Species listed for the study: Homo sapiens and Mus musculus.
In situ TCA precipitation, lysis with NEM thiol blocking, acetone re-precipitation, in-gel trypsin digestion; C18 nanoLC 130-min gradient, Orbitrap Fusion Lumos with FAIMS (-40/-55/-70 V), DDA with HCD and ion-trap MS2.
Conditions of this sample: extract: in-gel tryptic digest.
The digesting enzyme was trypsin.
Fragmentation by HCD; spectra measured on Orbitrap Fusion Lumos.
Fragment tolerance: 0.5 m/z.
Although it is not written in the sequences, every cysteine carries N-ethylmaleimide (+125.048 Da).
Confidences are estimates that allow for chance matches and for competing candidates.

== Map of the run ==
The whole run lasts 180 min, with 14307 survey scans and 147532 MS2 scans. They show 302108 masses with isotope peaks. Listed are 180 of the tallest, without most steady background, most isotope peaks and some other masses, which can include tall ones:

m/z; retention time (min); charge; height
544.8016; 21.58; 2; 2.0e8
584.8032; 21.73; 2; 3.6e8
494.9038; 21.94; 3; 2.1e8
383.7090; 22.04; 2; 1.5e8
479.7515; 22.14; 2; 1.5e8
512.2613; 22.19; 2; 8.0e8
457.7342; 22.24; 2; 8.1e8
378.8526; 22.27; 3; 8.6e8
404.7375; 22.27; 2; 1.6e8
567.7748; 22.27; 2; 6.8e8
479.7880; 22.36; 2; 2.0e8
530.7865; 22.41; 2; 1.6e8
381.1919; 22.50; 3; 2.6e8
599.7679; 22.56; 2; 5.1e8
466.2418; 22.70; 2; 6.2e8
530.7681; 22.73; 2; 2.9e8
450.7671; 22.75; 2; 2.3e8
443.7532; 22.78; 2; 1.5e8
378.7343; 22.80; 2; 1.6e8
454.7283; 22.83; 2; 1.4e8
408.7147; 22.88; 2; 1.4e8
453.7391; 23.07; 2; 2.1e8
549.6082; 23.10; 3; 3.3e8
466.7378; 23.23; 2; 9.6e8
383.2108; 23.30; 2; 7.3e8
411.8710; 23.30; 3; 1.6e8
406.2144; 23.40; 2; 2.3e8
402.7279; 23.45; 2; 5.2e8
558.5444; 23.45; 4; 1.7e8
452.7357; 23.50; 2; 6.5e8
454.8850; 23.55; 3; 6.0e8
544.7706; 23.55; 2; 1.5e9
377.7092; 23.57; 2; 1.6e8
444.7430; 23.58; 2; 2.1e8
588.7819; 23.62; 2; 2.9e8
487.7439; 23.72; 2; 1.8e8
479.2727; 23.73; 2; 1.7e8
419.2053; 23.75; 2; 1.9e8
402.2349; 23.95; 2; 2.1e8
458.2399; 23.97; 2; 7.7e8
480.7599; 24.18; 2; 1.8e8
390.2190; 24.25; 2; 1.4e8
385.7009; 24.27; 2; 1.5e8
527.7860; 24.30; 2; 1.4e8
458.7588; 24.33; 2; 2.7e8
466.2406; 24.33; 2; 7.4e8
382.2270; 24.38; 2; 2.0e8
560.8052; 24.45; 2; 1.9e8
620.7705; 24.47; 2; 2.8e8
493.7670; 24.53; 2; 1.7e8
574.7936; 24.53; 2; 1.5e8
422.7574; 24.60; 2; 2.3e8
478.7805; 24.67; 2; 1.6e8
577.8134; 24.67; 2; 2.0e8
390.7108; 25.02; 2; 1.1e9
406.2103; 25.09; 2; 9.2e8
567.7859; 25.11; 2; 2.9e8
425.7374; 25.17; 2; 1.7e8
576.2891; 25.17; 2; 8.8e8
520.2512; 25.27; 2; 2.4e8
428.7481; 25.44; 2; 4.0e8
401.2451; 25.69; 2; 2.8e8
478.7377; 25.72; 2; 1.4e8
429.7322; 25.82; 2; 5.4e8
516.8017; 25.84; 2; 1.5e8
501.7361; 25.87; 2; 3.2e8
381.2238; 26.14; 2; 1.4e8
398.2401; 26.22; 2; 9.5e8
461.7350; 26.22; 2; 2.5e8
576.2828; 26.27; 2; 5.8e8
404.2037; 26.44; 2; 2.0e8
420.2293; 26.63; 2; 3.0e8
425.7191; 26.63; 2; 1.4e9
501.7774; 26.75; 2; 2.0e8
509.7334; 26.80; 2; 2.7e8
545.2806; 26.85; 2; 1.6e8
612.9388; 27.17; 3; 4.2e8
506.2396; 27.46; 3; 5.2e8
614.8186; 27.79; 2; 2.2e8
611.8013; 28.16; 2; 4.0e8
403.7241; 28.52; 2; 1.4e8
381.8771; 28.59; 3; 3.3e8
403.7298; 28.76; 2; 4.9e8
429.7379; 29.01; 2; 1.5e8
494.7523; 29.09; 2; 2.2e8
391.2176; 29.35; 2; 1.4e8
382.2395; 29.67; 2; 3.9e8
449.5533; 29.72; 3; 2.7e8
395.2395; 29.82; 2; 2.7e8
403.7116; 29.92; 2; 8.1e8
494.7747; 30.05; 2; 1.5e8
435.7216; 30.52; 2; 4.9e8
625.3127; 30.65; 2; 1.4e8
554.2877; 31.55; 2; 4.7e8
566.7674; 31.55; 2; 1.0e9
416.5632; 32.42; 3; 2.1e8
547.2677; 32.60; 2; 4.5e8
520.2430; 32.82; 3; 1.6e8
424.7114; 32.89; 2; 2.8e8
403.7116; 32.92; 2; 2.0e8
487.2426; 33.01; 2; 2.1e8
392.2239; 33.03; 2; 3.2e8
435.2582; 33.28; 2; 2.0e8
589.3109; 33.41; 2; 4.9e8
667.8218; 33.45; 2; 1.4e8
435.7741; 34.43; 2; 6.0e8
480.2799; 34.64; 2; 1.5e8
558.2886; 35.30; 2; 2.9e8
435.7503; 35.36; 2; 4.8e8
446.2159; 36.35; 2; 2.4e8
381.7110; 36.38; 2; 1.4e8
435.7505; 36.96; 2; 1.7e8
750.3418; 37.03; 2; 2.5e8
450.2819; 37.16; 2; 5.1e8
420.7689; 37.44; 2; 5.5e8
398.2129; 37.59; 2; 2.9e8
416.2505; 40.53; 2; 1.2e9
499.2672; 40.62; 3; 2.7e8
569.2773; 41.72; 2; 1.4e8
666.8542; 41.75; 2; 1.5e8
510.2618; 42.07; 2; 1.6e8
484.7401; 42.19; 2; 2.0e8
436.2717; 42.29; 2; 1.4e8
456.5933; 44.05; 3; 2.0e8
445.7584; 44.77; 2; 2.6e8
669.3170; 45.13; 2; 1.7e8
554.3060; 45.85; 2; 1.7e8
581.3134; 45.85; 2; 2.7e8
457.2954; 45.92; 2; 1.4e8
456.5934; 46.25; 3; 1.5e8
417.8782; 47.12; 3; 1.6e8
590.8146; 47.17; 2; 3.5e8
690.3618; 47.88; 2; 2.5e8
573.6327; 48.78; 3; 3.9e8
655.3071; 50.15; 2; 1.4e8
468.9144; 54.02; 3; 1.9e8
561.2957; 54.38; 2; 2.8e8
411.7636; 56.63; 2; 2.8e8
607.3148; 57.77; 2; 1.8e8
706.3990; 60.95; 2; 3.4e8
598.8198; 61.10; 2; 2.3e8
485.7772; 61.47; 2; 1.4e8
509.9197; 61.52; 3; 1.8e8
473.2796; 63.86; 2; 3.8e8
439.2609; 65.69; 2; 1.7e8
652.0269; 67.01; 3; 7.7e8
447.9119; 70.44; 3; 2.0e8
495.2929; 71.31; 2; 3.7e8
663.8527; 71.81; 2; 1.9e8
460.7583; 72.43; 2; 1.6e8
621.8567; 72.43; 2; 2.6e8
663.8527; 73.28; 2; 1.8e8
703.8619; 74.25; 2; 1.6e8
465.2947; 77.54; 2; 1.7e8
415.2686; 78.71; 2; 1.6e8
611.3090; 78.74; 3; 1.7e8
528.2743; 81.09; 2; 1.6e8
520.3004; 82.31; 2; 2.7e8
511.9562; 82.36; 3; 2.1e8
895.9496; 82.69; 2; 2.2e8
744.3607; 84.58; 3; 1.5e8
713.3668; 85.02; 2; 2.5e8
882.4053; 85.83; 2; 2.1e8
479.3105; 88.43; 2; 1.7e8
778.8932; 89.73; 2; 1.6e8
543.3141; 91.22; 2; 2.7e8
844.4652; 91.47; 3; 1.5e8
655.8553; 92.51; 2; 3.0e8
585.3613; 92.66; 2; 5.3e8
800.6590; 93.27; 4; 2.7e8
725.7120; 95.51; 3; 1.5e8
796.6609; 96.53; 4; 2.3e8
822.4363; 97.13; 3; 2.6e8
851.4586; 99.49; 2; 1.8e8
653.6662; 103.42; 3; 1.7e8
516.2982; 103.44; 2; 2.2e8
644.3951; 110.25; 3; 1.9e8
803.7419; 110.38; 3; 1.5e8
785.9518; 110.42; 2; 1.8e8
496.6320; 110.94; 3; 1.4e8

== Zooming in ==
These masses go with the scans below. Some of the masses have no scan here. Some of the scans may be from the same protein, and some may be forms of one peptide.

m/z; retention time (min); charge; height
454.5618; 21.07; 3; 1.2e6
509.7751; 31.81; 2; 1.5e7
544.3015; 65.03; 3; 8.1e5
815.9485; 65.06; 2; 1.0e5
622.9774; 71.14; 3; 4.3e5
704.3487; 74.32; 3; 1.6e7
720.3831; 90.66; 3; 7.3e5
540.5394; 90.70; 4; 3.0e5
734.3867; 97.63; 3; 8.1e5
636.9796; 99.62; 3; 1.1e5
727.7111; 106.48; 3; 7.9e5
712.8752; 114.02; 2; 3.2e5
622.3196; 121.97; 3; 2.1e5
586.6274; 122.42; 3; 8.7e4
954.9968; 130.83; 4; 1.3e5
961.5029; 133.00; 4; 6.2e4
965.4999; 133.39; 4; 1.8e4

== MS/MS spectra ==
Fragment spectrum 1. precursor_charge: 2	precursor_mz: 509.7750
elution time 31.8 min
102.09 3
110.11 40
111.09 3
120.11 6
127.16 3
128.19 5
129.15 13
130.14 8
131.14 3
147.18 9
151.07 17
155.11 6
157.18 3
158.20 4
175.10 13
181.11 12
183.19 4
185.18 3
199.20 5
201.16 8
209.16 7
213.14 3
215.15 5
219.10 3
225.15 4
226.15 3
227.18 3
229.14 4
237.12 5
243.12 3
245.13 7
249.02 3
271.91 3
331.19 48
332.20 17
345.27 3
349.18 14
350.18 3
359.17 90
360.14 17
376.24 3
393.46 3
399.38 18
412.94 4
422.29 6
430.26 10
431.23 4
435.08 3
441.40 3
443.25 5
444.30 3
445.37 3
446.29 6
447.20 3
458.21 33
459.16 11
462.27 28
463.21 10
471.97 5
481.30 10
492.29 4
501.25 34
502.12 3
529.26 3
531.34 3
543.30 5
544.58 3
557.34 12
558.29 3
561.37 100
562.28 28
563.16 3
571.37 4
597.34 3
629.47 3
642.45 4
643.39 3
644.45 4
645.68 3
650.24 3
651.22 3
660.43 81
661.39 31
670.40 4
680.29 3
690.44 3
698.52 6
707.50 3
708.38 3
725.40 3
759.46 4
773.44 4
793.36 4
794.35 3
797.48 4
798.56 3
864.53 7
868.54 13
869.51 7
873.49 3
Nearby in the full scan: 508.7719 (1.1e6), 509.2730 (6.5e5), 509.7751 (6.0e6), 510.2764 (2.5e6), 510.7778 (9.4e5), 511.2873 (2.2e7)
Matches:
* NFNGKVSPR	35%
Source protein: Protocadherin-12 (Pcdh12, O55134, Mus musculus), if the peptide is right
Fragment ions: 120.11 -> immonium F | 175.10 -> y(1) | 245.13 -> b(2)-NH3 | 359.17 -> y(3) | 360.14 -> y(3) 13C | 376.24 -> b(3) | 458.21 -> y(4) | 459.16 -> y(4) 13C | 543.30 -> b(5)-H2O | 561.37 -> b(5) | 562.28 -> b(5) 13C | 660.43 -> b(6) | 661.39 -> b(6) 13C

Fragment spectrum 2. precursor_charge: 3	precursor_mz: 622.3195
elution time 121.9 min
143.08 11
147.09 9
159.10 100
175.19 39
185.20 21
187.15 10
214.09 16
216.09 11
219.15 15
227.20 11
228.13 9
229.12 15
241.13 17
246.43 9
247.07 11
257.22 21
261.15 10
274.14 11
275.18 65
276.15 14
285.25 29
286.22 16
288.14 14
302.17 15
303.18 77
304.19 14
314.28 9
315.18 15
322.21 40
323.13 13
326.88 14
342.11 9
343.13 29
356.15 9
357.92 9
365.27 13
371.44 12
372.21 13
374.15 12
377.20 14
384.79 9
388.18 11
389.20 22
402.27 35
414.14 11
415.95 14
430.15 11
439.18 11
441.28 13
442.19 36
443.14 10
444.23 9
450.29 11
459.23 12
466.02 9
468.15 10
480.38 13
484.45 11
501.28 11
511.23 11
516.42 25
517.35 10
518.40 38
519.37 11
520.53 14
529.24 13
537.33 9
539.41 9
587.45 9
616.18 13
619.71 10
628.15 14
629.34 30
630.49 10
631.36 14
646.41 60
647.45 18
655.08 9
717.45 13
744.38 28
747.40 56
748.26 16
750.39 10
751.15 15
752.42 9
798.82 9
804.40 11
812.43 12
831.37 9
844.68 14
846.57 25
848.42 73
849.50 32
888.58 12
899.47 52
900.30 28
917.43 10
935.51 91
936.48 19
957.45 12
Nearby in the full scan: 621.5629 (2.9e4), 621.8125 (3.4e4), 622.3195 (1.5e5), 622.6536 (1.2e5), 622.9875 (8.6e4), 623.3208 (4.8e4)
Matches:
* (ac)-LFVGGLDWSTTQETLR	80%
Source protein: DAZ-associated protein 1 (DAZAP1, Q96EP5, Homo sapiens), if the peptide is right
Fragment ions: 159.10 -> immonium W | 175.19 -> y(1) | 275.18 -> a(2) | 288.14 -> y(2) | 303.18 -> b(2) | 372.21 -> y(3)-NH3 | 389.20 -> y(3) | 402.27 -> b(3) | 441.28 -> b(4)-H2O | 459.23 -> b(4) | 518.40 -> y(4) | 519.37 -> y(4) 13C | 629.34 -> b(6) | 630.49 -> b(6) 13C | 646.41 -> y(5) | 647.45 -> y(5) 13C | 744.38 -> b(7) | 747.40 -> y(6) | 748.26 -> y(6) 13C | 848.42 -> y(7) | 849.50 -> y(7) 13C | 935.51 -> y(8) | 936.48 -> y(8) 13C

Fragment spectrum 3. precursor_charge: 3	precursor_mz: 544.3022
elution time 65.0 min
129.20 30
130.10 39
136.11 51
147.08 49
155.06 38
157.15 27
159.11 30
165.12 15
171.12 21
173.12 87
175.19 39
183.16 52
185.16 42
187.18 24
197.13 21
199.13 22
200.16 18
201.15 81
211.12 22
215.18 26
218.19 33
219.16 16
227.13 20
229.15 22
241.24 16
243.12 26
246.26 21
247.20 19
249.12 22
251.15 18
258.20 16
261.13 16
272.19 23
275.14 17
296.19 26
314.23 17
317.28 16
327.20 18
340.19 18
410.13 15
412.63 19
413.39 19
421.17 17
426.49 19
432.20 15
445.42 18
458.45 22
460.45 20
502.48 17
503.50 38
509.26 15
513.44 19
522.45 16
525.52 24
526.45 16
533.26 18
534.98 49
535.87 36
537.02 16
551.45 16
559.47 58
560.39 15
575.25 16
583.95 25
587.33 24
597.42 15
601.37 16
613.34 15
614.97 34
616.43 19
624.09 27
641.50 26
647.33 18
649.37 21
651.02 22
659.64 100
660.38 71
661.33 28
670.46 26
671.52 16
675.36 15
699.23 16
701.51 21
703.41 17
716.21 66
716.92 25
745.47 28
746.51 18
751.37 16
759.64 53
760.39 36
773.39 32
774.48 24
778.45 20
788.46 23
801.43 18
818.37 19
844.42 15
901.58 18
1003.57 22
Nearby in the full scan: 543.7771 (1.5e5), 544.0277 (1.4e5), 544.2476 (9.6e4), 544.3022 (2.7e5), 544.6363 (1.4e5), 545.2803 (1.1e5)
Matches:
* (ac)-ASLAETDKITLEVAK	85%
Source protein: V-type proton ATPase catalytic subunit A (ATP6V1A, P38606, Homo sapiens)
Fragment ions: 147.08 -> y(1) | 173.12 -> a(2) | 201.15 -> b(2) | 218.19 -> y(2) | 296.19 -> b(3)-H2O | 314.23 -> b(3) | 317.28 -> y(3) | 559.47 -> y(5) or y(10)++ | 624.09 -> y(11)++ | 659.64 -> y(12)++ | 660.38 -> y(6) | 661.33 -> y(6) 13C | 716.21 -> y(13)++ | 759.64 -> y(14)++ | 773.39 -> y(7) | 901.58 -> y(8)

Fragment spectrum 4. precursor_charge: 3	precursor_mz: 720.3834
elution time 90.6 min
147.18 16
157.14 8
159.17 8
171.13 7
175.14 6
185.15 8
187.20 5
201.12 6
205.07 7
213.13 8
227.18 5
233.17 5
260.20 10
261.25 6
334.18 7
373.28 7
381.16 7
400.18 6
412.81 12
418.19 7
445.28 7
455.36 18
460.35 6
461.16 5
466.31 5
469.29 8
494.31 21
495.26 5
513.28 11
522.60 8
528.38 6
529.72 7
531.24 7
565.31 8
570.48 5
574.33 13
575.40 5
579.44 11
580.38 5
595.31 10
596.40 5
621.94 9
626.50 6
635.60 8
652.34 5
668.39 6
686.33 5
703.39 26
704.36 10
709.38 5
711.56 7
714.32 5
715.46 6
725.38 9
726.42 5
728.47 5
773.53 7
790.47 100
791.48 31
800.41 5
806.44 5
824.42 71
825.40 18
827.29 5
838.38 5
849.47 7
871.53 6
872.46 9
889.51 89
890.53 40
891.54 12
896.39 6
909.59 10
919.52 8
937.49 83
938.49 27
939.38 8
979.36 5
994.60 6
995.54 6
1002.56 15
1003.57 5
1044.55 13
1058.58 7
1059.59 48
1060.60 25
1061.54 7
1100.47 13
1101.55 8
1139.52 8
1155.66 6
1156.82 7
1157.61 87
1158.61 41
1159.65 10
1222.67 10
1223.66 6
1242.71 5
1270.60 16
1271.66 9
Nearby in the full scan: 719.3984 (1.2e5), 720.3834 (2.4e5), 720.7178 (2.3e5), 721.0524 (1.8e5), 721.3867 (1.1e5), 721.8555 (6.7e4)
Matches:
* VGSHITGGDIYGIVSENSLIK	99%
Source protein: V-type proton ATPase catalytic subunit A (ATP6V1A, P38606, Homo sapiens)
Fragment ions: 147.18 -> y(1) | 157.14 -> b(2) | 187.20 -> y(3)++ | 260.20 -> y(2) | 373.28 -> y(3) | 381.16 -> b(4) | 412.81 -> b(9)++ | 445.28 -> y(8)++ | 460.35 -> y(4) | 466.31 -> a(5) | 469.29 -> b(10)++ | 494.31 -> b(5) | 495.26 -> b(5) 13C | 574.33 -> y(5) | 575.40 -> y(5) 13C | 579.44 -> b(12)++ | 595.31 -> b(6) | 652.34 -> b(7) | 703.39 -> y(6) | 704.36 -> y(6) 13C | 709.38 -> b(8) | 790.47 -> y(7) | 791.48 -> y(7) 13C | 806.44 -> b(9)-H2O | 824.42 -> b(9) | 825.40 -> b(9) 13C | 871.53 -> y(8)-H2O | 872.46 -> y(8)-NH3 | 889.51 -> y(8) | 890.53 -> y(8) 13C | 919.52 -> b(10)-H2O | 937.49 -> b(10) | 938.49 -> b(10) 13C | 1002.56 -> y(9) | 1003.57 -> y(9) 13C | 1059.59 -> y(10) | 1060.60 -> y(10) 13C | 1100.47 -> b(11) | 1101.55 -> b(11) 13C | 1139.52 -> b(12)-H2O | 1157.61 -> b(12) | 1158.61 -> b(12) 13C | 1222.67 -> y(11) | 1223.66 -> y(11) 13C | 1270.60 -> b(13) | 1271.66 -> b(13) 13C

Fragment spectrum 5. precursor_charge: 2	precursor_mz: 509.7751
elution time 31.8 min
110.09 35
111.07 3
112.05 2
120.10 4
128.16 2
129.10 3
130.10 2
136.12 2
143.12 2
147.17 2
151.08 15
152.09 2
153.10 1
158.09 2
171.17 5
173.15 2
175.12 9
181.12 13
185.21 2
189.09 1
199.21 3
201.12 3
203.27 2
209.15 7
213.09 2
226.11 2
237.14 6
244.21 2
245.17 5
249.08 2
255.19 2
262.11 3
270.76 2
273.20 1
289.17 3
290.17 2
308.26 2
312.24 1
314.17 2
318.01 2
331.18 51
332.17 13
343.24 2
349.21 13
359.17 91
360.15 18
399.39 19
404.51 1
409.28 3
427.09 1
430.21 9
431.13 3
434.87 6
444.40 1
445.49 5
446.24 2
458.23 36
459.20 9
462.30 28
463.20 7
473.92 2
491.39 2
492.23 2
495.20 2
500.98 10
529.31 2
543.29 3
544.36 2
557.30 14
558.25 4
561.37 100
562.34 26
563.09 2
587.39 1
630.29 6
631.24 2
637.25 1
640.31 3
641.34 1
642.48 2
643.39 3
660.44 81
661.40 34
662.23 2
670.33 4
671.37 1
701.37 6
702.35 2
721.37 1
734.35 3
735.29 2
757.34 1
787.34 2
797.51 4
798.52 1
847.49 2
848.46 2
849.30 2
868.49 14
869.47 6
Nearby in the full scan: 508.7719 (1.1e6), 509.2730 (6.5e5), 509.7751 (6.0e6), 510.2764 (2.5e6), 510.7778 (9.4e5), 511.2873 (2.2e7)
Matches:
* NFNGKVSPR	70%
Source protein: Protocadherin-12 (Pcdh12, O55134, Mus musculus), if the peptide is right
Fragment ions: 120.10 -> immonium F | 158.09 -> y(1)-NH3 | 175.12 -> y(1) | 245.17 -> b(2)-NH3 | 262.11 -> b(2) | 359.17 -> y(3) | 360.15 -> y(3) 13C | 458.23 -> y(4) | 459.20 -> y(4) 13C | 500.98 -> precursor-H2O++ | 543.29 -> b(5)-H2O | 561.37 -> b(5) | 562.34 -> b(5) 13C | 660.44 -> b(6) | 661.40 -> b(6) 13C

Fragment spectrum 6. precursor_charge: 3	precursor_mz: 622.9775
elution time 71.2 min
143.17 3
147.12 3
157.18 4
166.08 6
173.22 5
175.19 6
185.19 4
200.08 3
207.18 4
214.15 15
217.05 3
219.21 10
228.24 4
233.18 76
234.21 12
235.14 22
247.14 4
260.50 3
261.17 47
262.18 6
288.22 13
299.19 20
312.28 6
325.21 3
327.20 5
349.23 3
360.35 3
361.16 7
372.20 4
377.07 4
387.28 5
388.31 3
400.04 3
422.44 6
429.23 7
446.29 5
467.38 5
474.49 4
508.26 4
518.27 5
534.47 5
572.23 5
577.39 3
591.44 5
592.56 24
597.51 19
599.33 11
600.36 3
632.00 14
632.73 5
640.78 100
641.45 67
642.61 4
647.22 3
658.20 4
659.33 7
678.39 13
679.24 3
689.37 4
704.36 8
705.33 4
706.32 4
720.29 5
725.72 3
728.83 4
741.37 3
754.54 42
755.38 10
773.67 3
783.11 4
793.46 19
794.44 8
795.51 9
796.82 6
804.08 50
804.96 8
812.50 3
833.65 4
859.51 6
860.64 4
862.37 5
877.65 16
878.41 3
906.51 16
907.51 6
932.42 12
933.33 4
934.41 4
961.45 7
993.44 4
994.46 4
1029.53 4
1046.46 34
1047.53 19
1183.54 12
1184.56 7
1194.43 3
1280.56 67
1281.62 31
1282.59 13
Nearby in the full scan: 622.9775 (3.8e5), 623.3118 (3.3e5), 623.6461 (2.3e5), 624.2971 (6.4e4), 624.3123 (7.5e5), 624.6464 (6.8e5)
Matches:
* IFVGGIPHNCGETELR	99%
Source protein: DAZ-associated protein 1 (DAZAP1, Q96EP5, Homo sapiens)
Fragment ions: 175.19 -> y(1) | 233.18 -> a(2) | 261.17 -> b(2) | 288.22 -> y(2) | 360.35 -> b(3) | 518.27 -> y(4) | 592.56 -> y(9)++ | 632.00 -> y(10)-H2O++ | 640.78 -> y(10)++ | 704.36 -> y(6) | 705.33 -> y(6) 13C | 754.54 -> y(13)++ | 793.46 -> a(8) | 804.08 -> y(14)++ | 877.65 -> y(15)++ | 932.42 -> y(7) | 933.33 -> y(7) 13C | 1046.46 -> y(8) | 1047.53 -> y(8) 13C | 1183.54 -> y(9) | 1184.56 -> y(9) 13C | 1280.56 -> y(10) | 1281.62 -> y(10) 13C

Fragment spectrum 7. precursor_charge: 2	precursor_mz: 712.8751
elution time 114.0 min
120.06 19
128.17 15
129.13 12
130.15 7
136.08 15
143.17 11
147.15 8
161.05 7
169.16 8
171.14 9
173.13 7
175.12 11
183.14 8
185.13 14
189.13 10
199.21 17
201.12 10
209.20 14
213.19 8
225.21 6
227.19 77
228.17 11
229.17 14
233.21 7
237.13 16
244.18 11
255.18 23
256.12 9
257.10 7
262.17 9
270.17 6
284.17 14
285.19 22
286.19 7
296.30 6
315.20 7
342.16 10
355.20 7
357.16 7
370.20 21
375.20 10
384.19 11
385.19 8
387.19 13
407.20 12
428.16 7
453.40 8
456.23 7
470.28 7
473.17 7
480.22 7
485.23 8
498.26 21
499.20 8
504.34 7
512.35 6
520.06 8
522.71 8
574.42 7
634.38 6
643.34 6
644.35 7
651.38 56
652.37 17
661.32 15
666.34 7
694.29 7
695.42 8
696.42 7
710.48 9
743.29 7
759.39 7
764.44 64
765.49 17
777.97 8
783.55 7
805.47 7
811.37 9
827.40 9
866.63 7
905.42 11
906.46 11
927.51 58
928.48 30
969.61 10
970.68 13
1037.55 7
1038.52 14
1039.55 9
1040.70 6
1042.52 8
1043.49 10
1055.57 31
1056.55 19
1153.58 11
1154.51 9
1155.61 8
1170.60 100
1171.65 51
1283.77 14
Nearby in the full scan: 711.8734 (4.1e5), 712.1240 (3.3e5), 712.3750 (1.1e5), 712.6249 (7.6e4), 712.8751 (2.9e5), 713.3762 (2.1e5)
Matches:
* (ac)-VLDQYIFELSR	80%
Source protein: Vitamin D-binding protein (GC, Q3MHN5, Bos taurus), a common contaminant, if the peptide is right
Fragment ions: 120.06 -> immonium F | 136.08 -> immonium Y | 175.12 -> y(1) | 227.19 -> a(2) | 237.13 -> b(2)-H2O | 244.18 -> y(2)-H2O | 255.18 -> b(2) | 262.17 -> y(2) | 342.16 -> a(3) | 357.16 -> y(3)-H2O | 370.20 -> b(3) | 375.20 -> y(3) | 470.28 -> a(4) | 480.22 -> b(4)-H2O | 498.26 -> b(4) | 499.20 -> b(4) 13C | 504.34 -> y(4) | 634.38 -> y(5)-NH3 | 643.34 -> b(5)-H2O | 644.35 -> b(5)-NH3 | 651.38 -> y(5) | 652.37 -> y(5) 13C | 661.32 -> b(5) | 764.44 -> y(6) | 765.49 -> y(6) 13C | 927.51 -> y(7) | 928.48 -> y(7) 13C | 1037.55 -> y(8)-H2O | 1038.52 -> y(8)-NH3 | 1039.55 -> y(8)-NH3 13C | 1055.57 -> y(8) | 1056.55 -> y(8) 13C | 1153.58 -> y(9)-NH3 | 1154.51 -> y(9)-NH3 13C | 1170.60 -> y(9) | 1171.65 -> y(9) 13C | 1283.77 -> y(10)

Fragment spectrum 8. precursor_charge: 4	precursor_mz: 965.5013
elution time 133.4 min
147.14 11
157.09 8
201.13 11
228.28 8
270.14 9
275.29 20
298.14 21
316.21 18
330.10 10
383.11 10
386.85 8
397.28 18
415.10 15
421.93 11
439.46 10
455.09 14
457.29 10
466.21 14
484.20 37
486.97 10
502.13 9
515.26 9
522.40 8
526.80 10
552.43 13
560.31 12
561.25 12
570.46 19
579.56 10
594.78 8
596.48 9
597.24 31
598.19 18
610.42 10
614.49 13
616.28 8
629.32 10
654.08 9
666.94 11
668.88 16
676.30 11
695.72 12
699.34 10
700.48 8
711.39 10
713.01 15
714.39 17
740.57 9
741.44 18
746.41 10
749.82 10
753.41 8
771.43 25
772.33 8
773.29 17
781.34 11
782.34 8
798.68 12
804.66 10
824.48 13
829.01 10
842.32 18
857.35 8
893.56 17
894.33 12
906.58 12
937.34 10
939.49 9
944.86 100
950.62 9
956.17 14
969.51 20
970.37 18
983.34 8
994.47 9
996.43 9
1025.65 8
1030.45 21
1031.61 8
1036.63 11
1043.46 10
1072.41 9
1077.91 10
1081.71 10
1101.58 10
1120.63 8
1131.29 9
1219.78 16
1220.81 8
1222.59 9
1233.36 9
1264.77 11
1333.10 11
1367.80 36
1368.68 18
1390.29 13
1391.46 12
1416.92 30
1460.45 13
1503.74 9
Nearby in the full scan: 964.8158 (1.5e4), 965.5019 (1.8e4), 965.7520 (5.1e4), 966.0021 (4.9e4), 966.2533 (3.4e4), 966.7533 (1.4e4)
Matches:
* (ac)-EGSVSIVGAVSPPGGDFSDPVTSATLGIVQVFWGLDKK	85%
Source protein: V-type proton ATPase catalytic subunit A (ATP6V1A, P38606, Homo sapiens)
Fragment ions: 147.14 -> y(1) | 201.13 -> a(2) | 275.29 -> y(2) | 298.14 -> b(3)-H2O | 316.21 -> b(3) | 484.20 -> b(5)-H2O | 560.31 -> y(5) | 597.24 -> b(6)-H2O | 610.42 -> y(10)++ | 666.94 -> y(11)++ | 714.39 -> b(7) | 746.41 -> y(6) | 753.41 -> b(8)-H2O | 771.43 -> b(8) | 772.33 -> b(8) 13C | 824.48 -> b(9)-H2O | 893.56 -> y(7) | 944.86 -> y(27)+++ | 1030.45 -> y(19)++ or y(30)+++ | 1120.63 -> y(9) | 1131.29 -> y(21)++ | 1219.78 -> y(10) | 1220.81 -> y(10) 13C | 1222.59 -> b(13) | 1367.80 -> y(26)++

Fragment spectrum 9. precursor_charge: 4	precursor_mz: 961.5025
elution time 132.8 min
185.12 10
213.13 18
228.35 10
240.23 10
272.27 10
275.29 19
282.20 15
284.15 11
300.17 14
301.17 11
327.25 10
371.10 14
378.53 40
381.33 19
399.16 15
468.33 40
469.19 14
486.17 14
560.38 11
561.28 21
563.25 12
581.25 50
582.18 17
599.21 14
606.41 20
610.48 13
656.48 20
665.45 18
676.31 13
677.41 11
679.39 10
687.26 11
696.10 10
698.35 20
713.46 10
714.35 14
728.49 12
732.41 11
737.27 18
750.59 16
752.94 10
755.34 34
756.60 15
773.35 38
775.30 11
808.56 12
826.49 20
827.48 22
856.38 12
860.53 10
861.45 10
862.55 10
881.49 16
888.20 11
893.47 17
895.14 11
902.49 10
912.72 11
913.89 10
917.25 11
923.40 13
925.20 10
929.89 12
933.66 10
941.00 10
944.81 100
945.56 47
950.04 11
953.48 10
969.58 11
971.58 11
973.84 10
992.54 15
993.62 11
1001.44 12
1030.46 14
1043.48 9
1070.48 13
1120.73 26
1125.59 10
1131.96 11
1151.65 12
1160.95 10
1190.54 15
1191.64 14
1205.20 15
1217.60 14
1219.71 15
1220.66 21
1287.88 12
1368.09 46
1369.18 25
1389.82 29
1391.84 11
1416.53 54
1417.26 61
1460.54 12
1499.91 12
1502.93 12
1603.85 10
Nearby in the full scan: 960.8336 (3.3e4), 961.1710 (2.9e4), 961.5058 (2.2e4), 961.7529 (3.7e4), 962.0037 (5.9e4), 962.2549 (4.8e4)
Against scan 8, this peptide measures about 16.00 Da lighter. Recurring here: that scan's y(2), y(5), y(10), y(10)++, y(26)++ and y(27)+++. Shifted by that mass: that scan's b(3) to 300.17, b(7) to 698.35, b(8) to 755.34.
Matches:
* (+26)-EGSVSIVGAVSPPGGDFSDPVTSATLGIVQVFWGLDKK	90%
Source protein: V-type proton ATPase catalytic subunit A (ATP6V1A, P38606, Homo sapiens)
Fragment ions: 185.12 -> a(2) | 213.13 -> b(2) | 275.29 -> y(2) | 300.17 -> b(3) | 378.53 -> b(8)++ | 399.16 -> b(4) | 468.33 -> b(5)-H2O | 469.19 -> b(5)-H2O 13C | 486.17 -> b(5) | 560.38 -> y(5) | 581.25 -> b(6)-H2O | 582.18 -> b(6)-H2O 13C | 610.48 -> y(10)++ | 698.35 -> b(7) | 728.49 -> y(6)-H2O | 755.34 -> b(8) | 826.49 -> b(9) | 881.49 -> y(16)++ | 944.81 -> y(27)+++ | 992.54 -> y(8) | 993.62 -> y(8) 13C | 1030.46 -> y(19)++ or y(30)+++ | 1120.73 -> y(9) or b(24)++ | 1219.71 -> y(10) | 1368.09 -> y(26)++ | 1389.82 -> y(12) | 1416.53 -> y(27)++ | 1417.26 -> b(30)-H2O++ | 1502.93 -> y(13) | 1603.85 -> y(14)

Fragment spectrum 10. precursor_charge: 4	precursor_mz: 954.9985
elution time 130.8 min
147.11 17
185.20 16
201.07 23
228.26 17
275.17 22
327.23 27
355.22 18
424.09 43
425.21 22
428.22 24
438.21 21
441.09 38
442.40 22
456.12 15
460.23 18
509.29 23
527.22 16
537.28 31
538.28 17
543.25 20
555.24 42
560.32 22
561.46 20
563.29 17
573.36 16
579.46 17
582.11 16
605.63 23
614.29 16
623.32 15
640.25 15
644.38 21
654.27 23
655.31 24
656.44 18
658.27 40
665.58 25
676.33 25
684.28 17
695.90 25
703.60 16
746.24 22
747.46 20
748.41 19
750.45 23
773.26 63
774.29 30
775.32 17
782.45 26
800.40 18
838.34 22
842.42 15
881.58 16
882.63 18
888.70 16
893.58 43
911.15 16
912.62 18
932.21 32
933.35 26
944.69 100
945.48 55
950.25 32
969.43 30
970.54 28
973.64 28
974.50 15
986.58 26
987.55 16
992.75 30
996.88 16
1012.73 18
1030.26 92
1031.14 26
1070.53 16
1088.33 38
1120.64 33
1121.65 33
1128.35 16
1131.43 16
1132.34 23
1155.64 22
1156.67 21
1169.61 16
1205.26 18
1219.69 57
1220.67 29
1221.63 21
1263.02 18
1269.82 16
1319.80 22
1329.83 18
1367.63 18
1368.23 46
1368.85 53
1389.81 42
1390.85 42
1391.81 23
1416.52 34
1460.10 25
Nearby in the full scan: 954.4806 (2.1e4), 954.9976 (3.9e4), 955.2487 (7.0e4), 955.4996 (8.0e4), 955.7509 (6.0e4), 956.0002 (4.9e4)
Against scan 9, this peptide measures about 26.02 Da lighter. Recurring here: scan 9's y(2), y(5), y(8), y(10), y(12), y(26)++, y(27)++ and y(27)+++. Moved by the same mass: that scan's b(5) to 460.23, b(9) to 800.40.
Matches:
* EGSVSIVGAVSPPGGDFSDPVTSATLGIVQVFWGLDKK	99%
Source protein: V-type proton ATPase catalytic subunit A (ATP6V1A, P38606, Homo sapiens)
Fragment ions: 147.11 -> y(1) | 275.17 -> y(2) | 355.22 -> b(4)-H2O | 460.23 -> b(5) | 560.32 -> y(5) | 573.36 -> b(6) | 644.38 -> a(7) | 782.45 -> b(9)-H2O | 800.40 -> b(9) | 881.58 -> y(16)++ or b(10)-H2O | 893.58 -> y(7) | 932.21 -> y(17)++ | 944.69 -> y(27)+++ | 986.58 -> b(11) | 987.55 -> b(11) 13C | 992.75 -> y(8) | 1030.26 -> y(19)++ | 1120.64 -> y(9) | 1131.43 -> y(21)++ | 1219.69 -> y(10) | 1220.67 -> y(10) 13C | 1367.63 -> y(26)++ | 1389.81 -> y(12) | 1390.85 -> y(12) 13C | 1416.52 -> y(27)++ | 1460.10 -> y(28)++

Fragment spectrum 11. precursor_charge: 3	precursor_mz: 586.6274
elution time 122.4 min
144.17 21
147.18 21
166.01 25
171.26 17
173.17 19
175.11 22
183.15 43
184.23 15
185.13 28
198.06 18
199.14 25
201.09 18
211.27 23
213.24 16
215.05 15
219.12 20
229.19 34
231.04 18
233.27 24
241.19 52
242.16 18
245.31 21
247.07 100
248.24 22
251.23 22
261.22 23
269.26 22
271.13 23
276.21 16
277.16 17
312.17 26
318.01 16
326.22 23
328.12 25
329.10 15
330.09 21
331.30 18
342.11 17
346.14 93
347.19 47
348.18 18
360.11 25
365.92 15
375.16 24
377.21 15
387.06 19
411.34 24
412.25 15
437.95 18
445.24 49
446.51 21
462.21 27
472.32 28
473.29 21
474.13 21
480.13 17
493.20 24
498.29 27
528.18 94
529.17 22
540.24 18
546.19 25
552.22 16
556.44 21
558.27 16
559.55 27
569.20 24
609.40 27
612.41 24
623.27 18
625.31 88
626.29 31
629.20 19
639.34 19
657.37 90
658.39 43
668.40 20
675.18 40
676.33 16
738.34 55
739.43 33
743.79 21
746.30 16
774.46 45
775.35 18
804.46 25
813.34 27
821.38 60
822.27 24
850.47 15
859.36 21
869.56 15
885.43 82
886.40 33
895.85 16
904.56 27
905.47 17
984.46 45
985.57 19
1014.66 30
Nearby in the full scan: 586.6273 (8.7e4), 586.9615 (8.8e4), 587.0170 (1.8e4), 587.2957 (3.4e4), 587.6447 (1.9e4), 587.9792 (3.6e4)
Matches:
* (ac)-FGVVTEVVM(ox)IYDAEK	85%
Source protein: DAZ-associated protein 1 (DAZAP1, Q96EP5, Homo sapiens)
Fragment ions: 147.18 -> y(1) | 219.12 -> a(2) | 247.07 -> b(2) | 276.21 -> y(2) | 328.12 -> b(3)-H2O | 346.14 -> b(3) | 347.19 -> y(3) | 445.24 -> b(4) | 462.21 -> y(4) | 546.19 -> b(5) | 625.31 -> y(5) | 626.29 -> y(5) 13C | 657.37 -> y(11)++ | 675.18 -> b(6) | 676.33 -> b(6) 13C | 738.34 -> y(6) | 739.43 -> y(6) 13C | 774.46 -> b(7) | 775.35 -> b(7) 13C | 885.43 -> y(7) | 886.40 -> y(7) 13C | 984.46 -> y(8) | 985.57 -> y(8) 13C

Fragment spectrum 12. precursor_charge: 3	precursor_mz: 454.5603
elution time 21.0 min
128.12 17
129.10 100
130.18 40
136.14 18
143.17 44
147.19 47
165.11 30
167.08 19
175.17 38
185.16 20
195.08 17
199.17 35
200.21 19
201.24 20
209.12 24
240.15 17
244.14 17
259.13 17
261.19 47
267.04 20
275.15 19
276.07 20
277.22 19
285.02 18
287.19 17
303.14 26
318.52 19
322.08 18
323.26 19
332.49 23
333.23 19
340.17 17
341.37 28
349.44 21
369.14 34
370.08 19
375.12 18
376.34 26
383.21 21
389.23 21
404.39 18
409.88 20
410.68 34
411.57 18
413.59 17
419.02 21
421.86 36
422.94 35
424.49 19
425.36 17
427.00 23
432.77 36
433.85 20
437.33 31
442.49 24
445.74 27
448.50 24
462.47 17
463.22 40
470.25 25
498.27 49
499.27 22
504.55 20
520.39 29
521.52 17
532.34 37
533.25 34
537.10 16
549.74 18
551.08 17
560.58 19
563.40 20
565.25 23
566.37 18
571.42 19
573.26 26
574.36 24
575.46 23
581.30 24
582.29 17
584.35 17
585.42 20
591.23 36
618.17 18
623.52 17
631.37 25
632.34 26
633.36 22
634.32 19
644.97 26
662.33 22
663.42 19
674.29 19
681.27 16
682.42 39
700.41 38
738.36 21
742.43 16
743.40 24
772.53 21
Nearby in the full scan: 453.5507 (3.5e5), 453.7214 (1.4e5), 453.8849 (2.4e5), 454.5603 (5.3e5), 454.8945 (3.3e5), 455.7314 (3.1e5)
Matches:
* (ac)-RAVETTAQSDNK	80%
Source protein: V-type proton ATPase catalytic subunit A (ATP6V1A, P38606, Homo sapiens), if the peptide is right
Fragment ions: 129.10 -> y(1)-H2O | 147.19 -> y(1) | 199.17 -> b(1) | 244.14 -> y(2)-NH3 | 261.19 -> y(2) | 369.14 -> b(3) | 432.77 -> y(8)++ | 463.22 -> y(4) | 498.27 -> b(4) | 499.27 -> b(4) 13C | 581.30 -> b(5)-H2O | 591.23 -> y(5) | 662.33 -> y(6) | 700.41 -> b(6)

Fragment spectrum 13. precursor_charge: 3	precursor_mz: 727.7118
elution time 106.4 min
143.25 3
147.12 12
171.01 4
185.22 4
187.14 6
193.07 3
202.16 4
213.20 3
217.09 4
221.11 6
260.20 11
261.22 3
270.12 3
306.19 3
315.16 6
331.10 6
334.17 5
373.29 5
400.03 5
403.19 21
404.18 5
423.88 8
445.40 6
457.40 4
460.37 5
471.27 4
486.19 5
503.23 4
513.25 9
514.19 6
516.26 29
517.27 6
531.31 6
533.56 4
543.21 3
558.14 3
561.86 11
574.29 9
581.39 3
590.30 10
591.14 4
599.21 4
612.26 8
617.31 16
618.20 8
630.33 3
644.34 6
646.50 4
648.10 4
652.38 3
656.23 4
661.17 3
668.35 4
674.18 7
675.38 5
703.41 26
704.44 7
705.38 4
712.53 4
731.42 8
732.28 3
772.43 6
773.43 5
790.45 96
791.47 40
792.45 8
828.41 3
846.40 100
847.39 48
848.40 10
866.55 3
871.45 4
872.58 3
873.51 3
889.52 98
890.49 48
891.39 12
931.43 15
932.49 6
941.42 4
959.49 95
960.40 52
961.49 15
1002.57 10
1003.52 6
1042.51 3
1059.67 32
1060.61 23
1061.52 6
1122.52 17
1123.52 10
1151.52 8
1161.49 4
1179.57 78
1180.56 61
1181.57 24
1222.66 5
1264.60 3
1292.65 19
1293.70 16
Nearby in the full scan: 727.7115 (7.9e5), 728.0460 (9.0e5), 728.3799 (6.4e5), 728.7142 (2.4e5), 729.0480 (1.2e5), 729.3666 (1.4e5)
Matches: unknown

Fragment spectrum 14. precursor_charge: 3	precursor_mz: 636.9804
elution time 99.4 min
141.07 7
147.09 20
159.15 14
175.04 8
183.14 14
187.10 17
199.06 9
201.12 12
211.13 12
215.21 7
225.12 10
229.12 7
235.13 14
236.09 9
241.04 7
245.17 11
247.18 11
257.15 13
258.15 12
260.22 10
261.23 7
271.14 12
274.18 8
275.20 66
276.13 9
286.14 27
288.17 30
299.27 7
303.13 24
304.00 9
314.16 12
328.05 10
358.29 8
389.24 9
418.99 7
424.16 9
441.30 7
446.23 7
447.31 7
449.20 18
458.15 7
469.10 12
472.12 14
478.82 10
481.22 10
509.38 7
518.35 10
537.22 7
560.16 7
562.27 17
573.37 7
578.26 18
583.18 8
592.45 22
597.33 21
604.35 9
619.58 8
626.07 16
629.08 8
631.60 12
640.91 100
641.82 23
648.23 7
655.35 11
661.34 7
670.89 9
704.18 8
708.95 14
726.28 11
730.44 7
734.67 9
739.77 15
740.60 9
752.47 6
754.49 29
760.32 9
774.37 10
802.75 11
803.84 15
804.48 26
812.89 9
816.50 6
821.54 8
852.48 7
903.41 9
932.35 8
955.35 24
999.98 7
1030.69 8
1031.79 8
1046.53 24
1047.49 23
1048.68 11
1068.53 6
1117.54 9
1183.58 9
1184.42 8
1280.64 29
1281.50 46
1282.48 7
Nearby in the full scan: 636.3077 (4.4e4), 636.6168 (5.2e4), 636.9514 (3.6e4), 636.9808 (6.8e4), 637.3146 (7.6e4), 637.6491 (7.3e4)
Against scan 6, the neutral mass is about 42.01 Da heavier. Shared peaks include that scan's y(7), y(8), y(9), y(9)++, y(10), y(10)++, y(13)++ and y(14)++. Moved by the same mass: that scan's b(2) to 303.13.
Matches:
* (ac)-IFVGGIPHNCGETELR	70%
Source protein: DAZ-associated protein 1 (DAZAP1, Q96EP5, Homo sapiens), if the peptide is right
Fragment ions: 175.04 -> y(1) | 275.20 -> a(2) | 288.17 -> y(2) | 303.13 -> b(2) | 441.30 -> b(4)-H2O | 518.35 -> y(4) | 592.45 -> y(9)++ | 640.91 -> y(10)++ | 704.18 -> y(6) | 726.28 -> b(7) or y(12)++ | 754.49 -> y(13)++ | 803.84 -> y(14)++ | 932.35 -> y(7) | 1046.53 -> y(8) | 1183.58 -> y(9) | 1184.42 -> y(9) 13C | 1280.64 -> y(10)

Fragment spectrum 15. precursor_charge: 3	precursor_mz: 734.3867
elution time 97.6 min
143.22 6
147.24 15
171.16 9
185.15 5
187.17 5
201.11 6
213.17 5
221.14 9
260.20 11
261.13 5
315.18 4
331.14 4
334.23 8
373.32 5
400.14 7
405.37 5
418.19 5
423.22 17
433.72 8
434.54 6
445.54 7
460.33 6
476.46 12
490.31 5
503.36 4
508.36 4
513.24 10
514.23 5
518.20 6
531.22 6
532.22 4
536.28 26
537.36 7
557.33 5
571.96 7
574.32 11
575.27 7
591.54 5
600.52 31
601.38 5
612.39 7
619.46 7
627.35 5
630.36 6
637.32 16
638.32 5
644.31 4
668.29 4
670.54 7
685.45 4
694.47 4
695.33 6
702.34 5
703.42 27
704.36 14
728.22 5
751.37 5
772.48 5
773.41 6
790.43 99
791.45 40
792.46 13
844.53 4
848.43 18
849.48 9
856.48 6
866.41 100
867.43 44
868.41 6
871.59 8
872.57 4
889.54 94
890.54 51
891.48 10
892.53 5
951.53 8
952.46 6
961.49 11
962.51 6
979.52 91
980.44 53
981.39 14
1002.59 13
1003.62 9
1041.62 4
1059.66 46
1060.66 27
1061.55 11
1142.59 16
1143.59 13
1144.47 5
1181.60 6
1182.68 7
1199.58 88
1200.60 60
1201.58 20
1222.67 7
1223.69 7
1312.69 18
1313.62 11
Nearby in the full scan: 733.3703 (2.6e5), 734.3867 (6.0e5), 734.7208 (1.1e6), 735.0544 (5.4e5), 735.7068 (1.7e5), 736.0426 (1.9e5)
Compared with scan 4, this peptide measures about 42.01 Da heavier. Shared peaks include that scan's y(4), y(5), y(6), y(7), y(8), y(9), y(10) and y(11). Moved by the same mass: that scan's b(4) to 423.22, b(5) to 536.28, b(6) to 637.32, b(7) to 694.47, b(8) to 751.37.
Matches:
* (ac)-VGSHITGGDIYGIVSENSLIK	55%
Source protein: V-type proton ATPase catalytic subunit A (ATP6V1A, P38606, Homo sapiens), if the peptide is right
Fragment ions: 147.24 -> y(1) | 171.16 -> a(2) | 187.17 -> y(3)++ | 260.20 -> y(2) | 373.32 -> y(3) | 423.22 -> b(4) | 433.72 -> b(9)++ | 460.33 -> y(4) | 490.31 -> b(10)++ | 536.28 -> b(5) | 537.36 -> b(5) 13C | 557.33 -> y(5)-NH3 | 571.96 -> b(11)++ | 574.32 -> y(5) | 600.52 -> b(12)++ | 637.32 -> b(6) | 638.32 -> b(6) 13C | 685.45 -> y(6)-H2O | 694.47 -> b(7) | 703.42 -> y(6) | 704.36 -> y(6) 13C | 751.37 -> b(8) | 772.48 -> y(7)-H2O | 773.41 -> y(7)-NH3 | 790.43 -> y(7) | 791.45 -> y(7) 13C | 848.43 -> b(9)-H2O | 849.48 -> b(9)-H2O 13C | 866.41 -> b(9) | 867.43 -> b(9) 13C | 889.54 -> y(8) | 890.54 -> y(8) 13C | 961.49 -> b(10)-H2O | 979.52 -> b(10) | 980.44 -> b(10) 13C | 1002.59 -> y(9) | 1003.62 -> y(9) 13C | 1041.62 -> y(10)-H2O | 1059.66 -> y(10) | 1060.66 -> y(10) 13C | 1142.59 -> b(11) | 1143.59 -> b(11) 13C | 1181.60 -> b(12)-H2O | 1199.58 -> b(12) | 1200.60 -> b(12) 13C | 1222.67 -> y(11) | 1312.69 -> b(13) | 1313.62 -> b(13) 13C

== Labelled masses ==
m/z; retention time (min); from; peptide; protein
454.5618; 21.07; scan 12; (ac)-RAVETTAQSDNK (uncertain); ATP6V1A, if the peptide is right
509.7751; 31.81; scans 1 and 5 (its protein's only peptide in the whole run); NFNGKVSPR (uncertain); Pcdh12, if the peptide is right (rests on one peptide)
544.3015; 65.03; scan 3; (ac)-ASLAETDKITLEVAK; ATP6V1A
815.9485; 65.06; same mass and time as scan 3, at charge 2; (ac)-ASLAETDKITLEVAK; ATP6V1A
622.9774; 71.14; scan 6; IFVGGIPHNCGETELR; DAZAP1
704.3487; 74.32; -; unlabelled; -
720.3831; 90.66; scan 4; VGSHITGGDIYGIVSENSLIK; ATP6V1A
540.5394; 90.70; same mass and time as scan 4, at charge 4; VGSHITGGDIYGIVSENSLIK; ATP6V1A
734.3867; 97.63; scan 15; (ac)-VGSHITGGDIYGIVSENSLIK (uncertain); ATP6V1A, if the peptide is right
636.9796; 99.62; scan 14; (ac)-IFVGGIPHNCGETELR (uncertain); DAZAP1, if the peptide is right
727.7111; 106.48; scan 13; unlabelled; -
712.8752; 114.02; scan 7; (ac)-VLDQYIFELSR (uncertain); GC of Bos taurus, a contaminant, if the peptide is right
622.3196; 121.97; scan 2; (ac)-LFVGGLDWSTTQETLR (uncertain); DAZAP1, if the peptide is right
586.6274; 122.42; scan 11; (ac)-FGVVTEVVM(ox)IYDAEK; DAZAP1
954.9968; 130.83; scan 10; EGSVSIVGAVSPPGGDFSDPVTSATLGIVQVFWGLDKK; ATP6V1A
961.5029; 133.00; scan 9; (+26)-EGSVSIVGAVSPPGGDFSDPVTSATLGIVQVFWGLDKK; ATP6V1A
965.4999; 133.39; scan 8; (ac)-EGSVSIVGAVSPPGGDFSDPVTSATLGIVQVFWGLDKK; ATP6V1A

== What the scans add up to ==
- Scans 3, 4, 8, 9 and 10: 3 peptides of V-type proton ATPase catalytic subunit A (ATP6V1A, P38606, Homo sapiens). These scans cover residues 143-163, 401-438 and 499-513 of its 617 residues. Scans 12 and 15 may belong here too.
- Scans 6 and 11: 2 peptides of DAZ-associated protein 1 (DAZAP1, Q96EP5, Homo sapiens). These scans cover residues 115-130 and 136-150 of its 407 residues. Scans 2 and 14 may belong here too.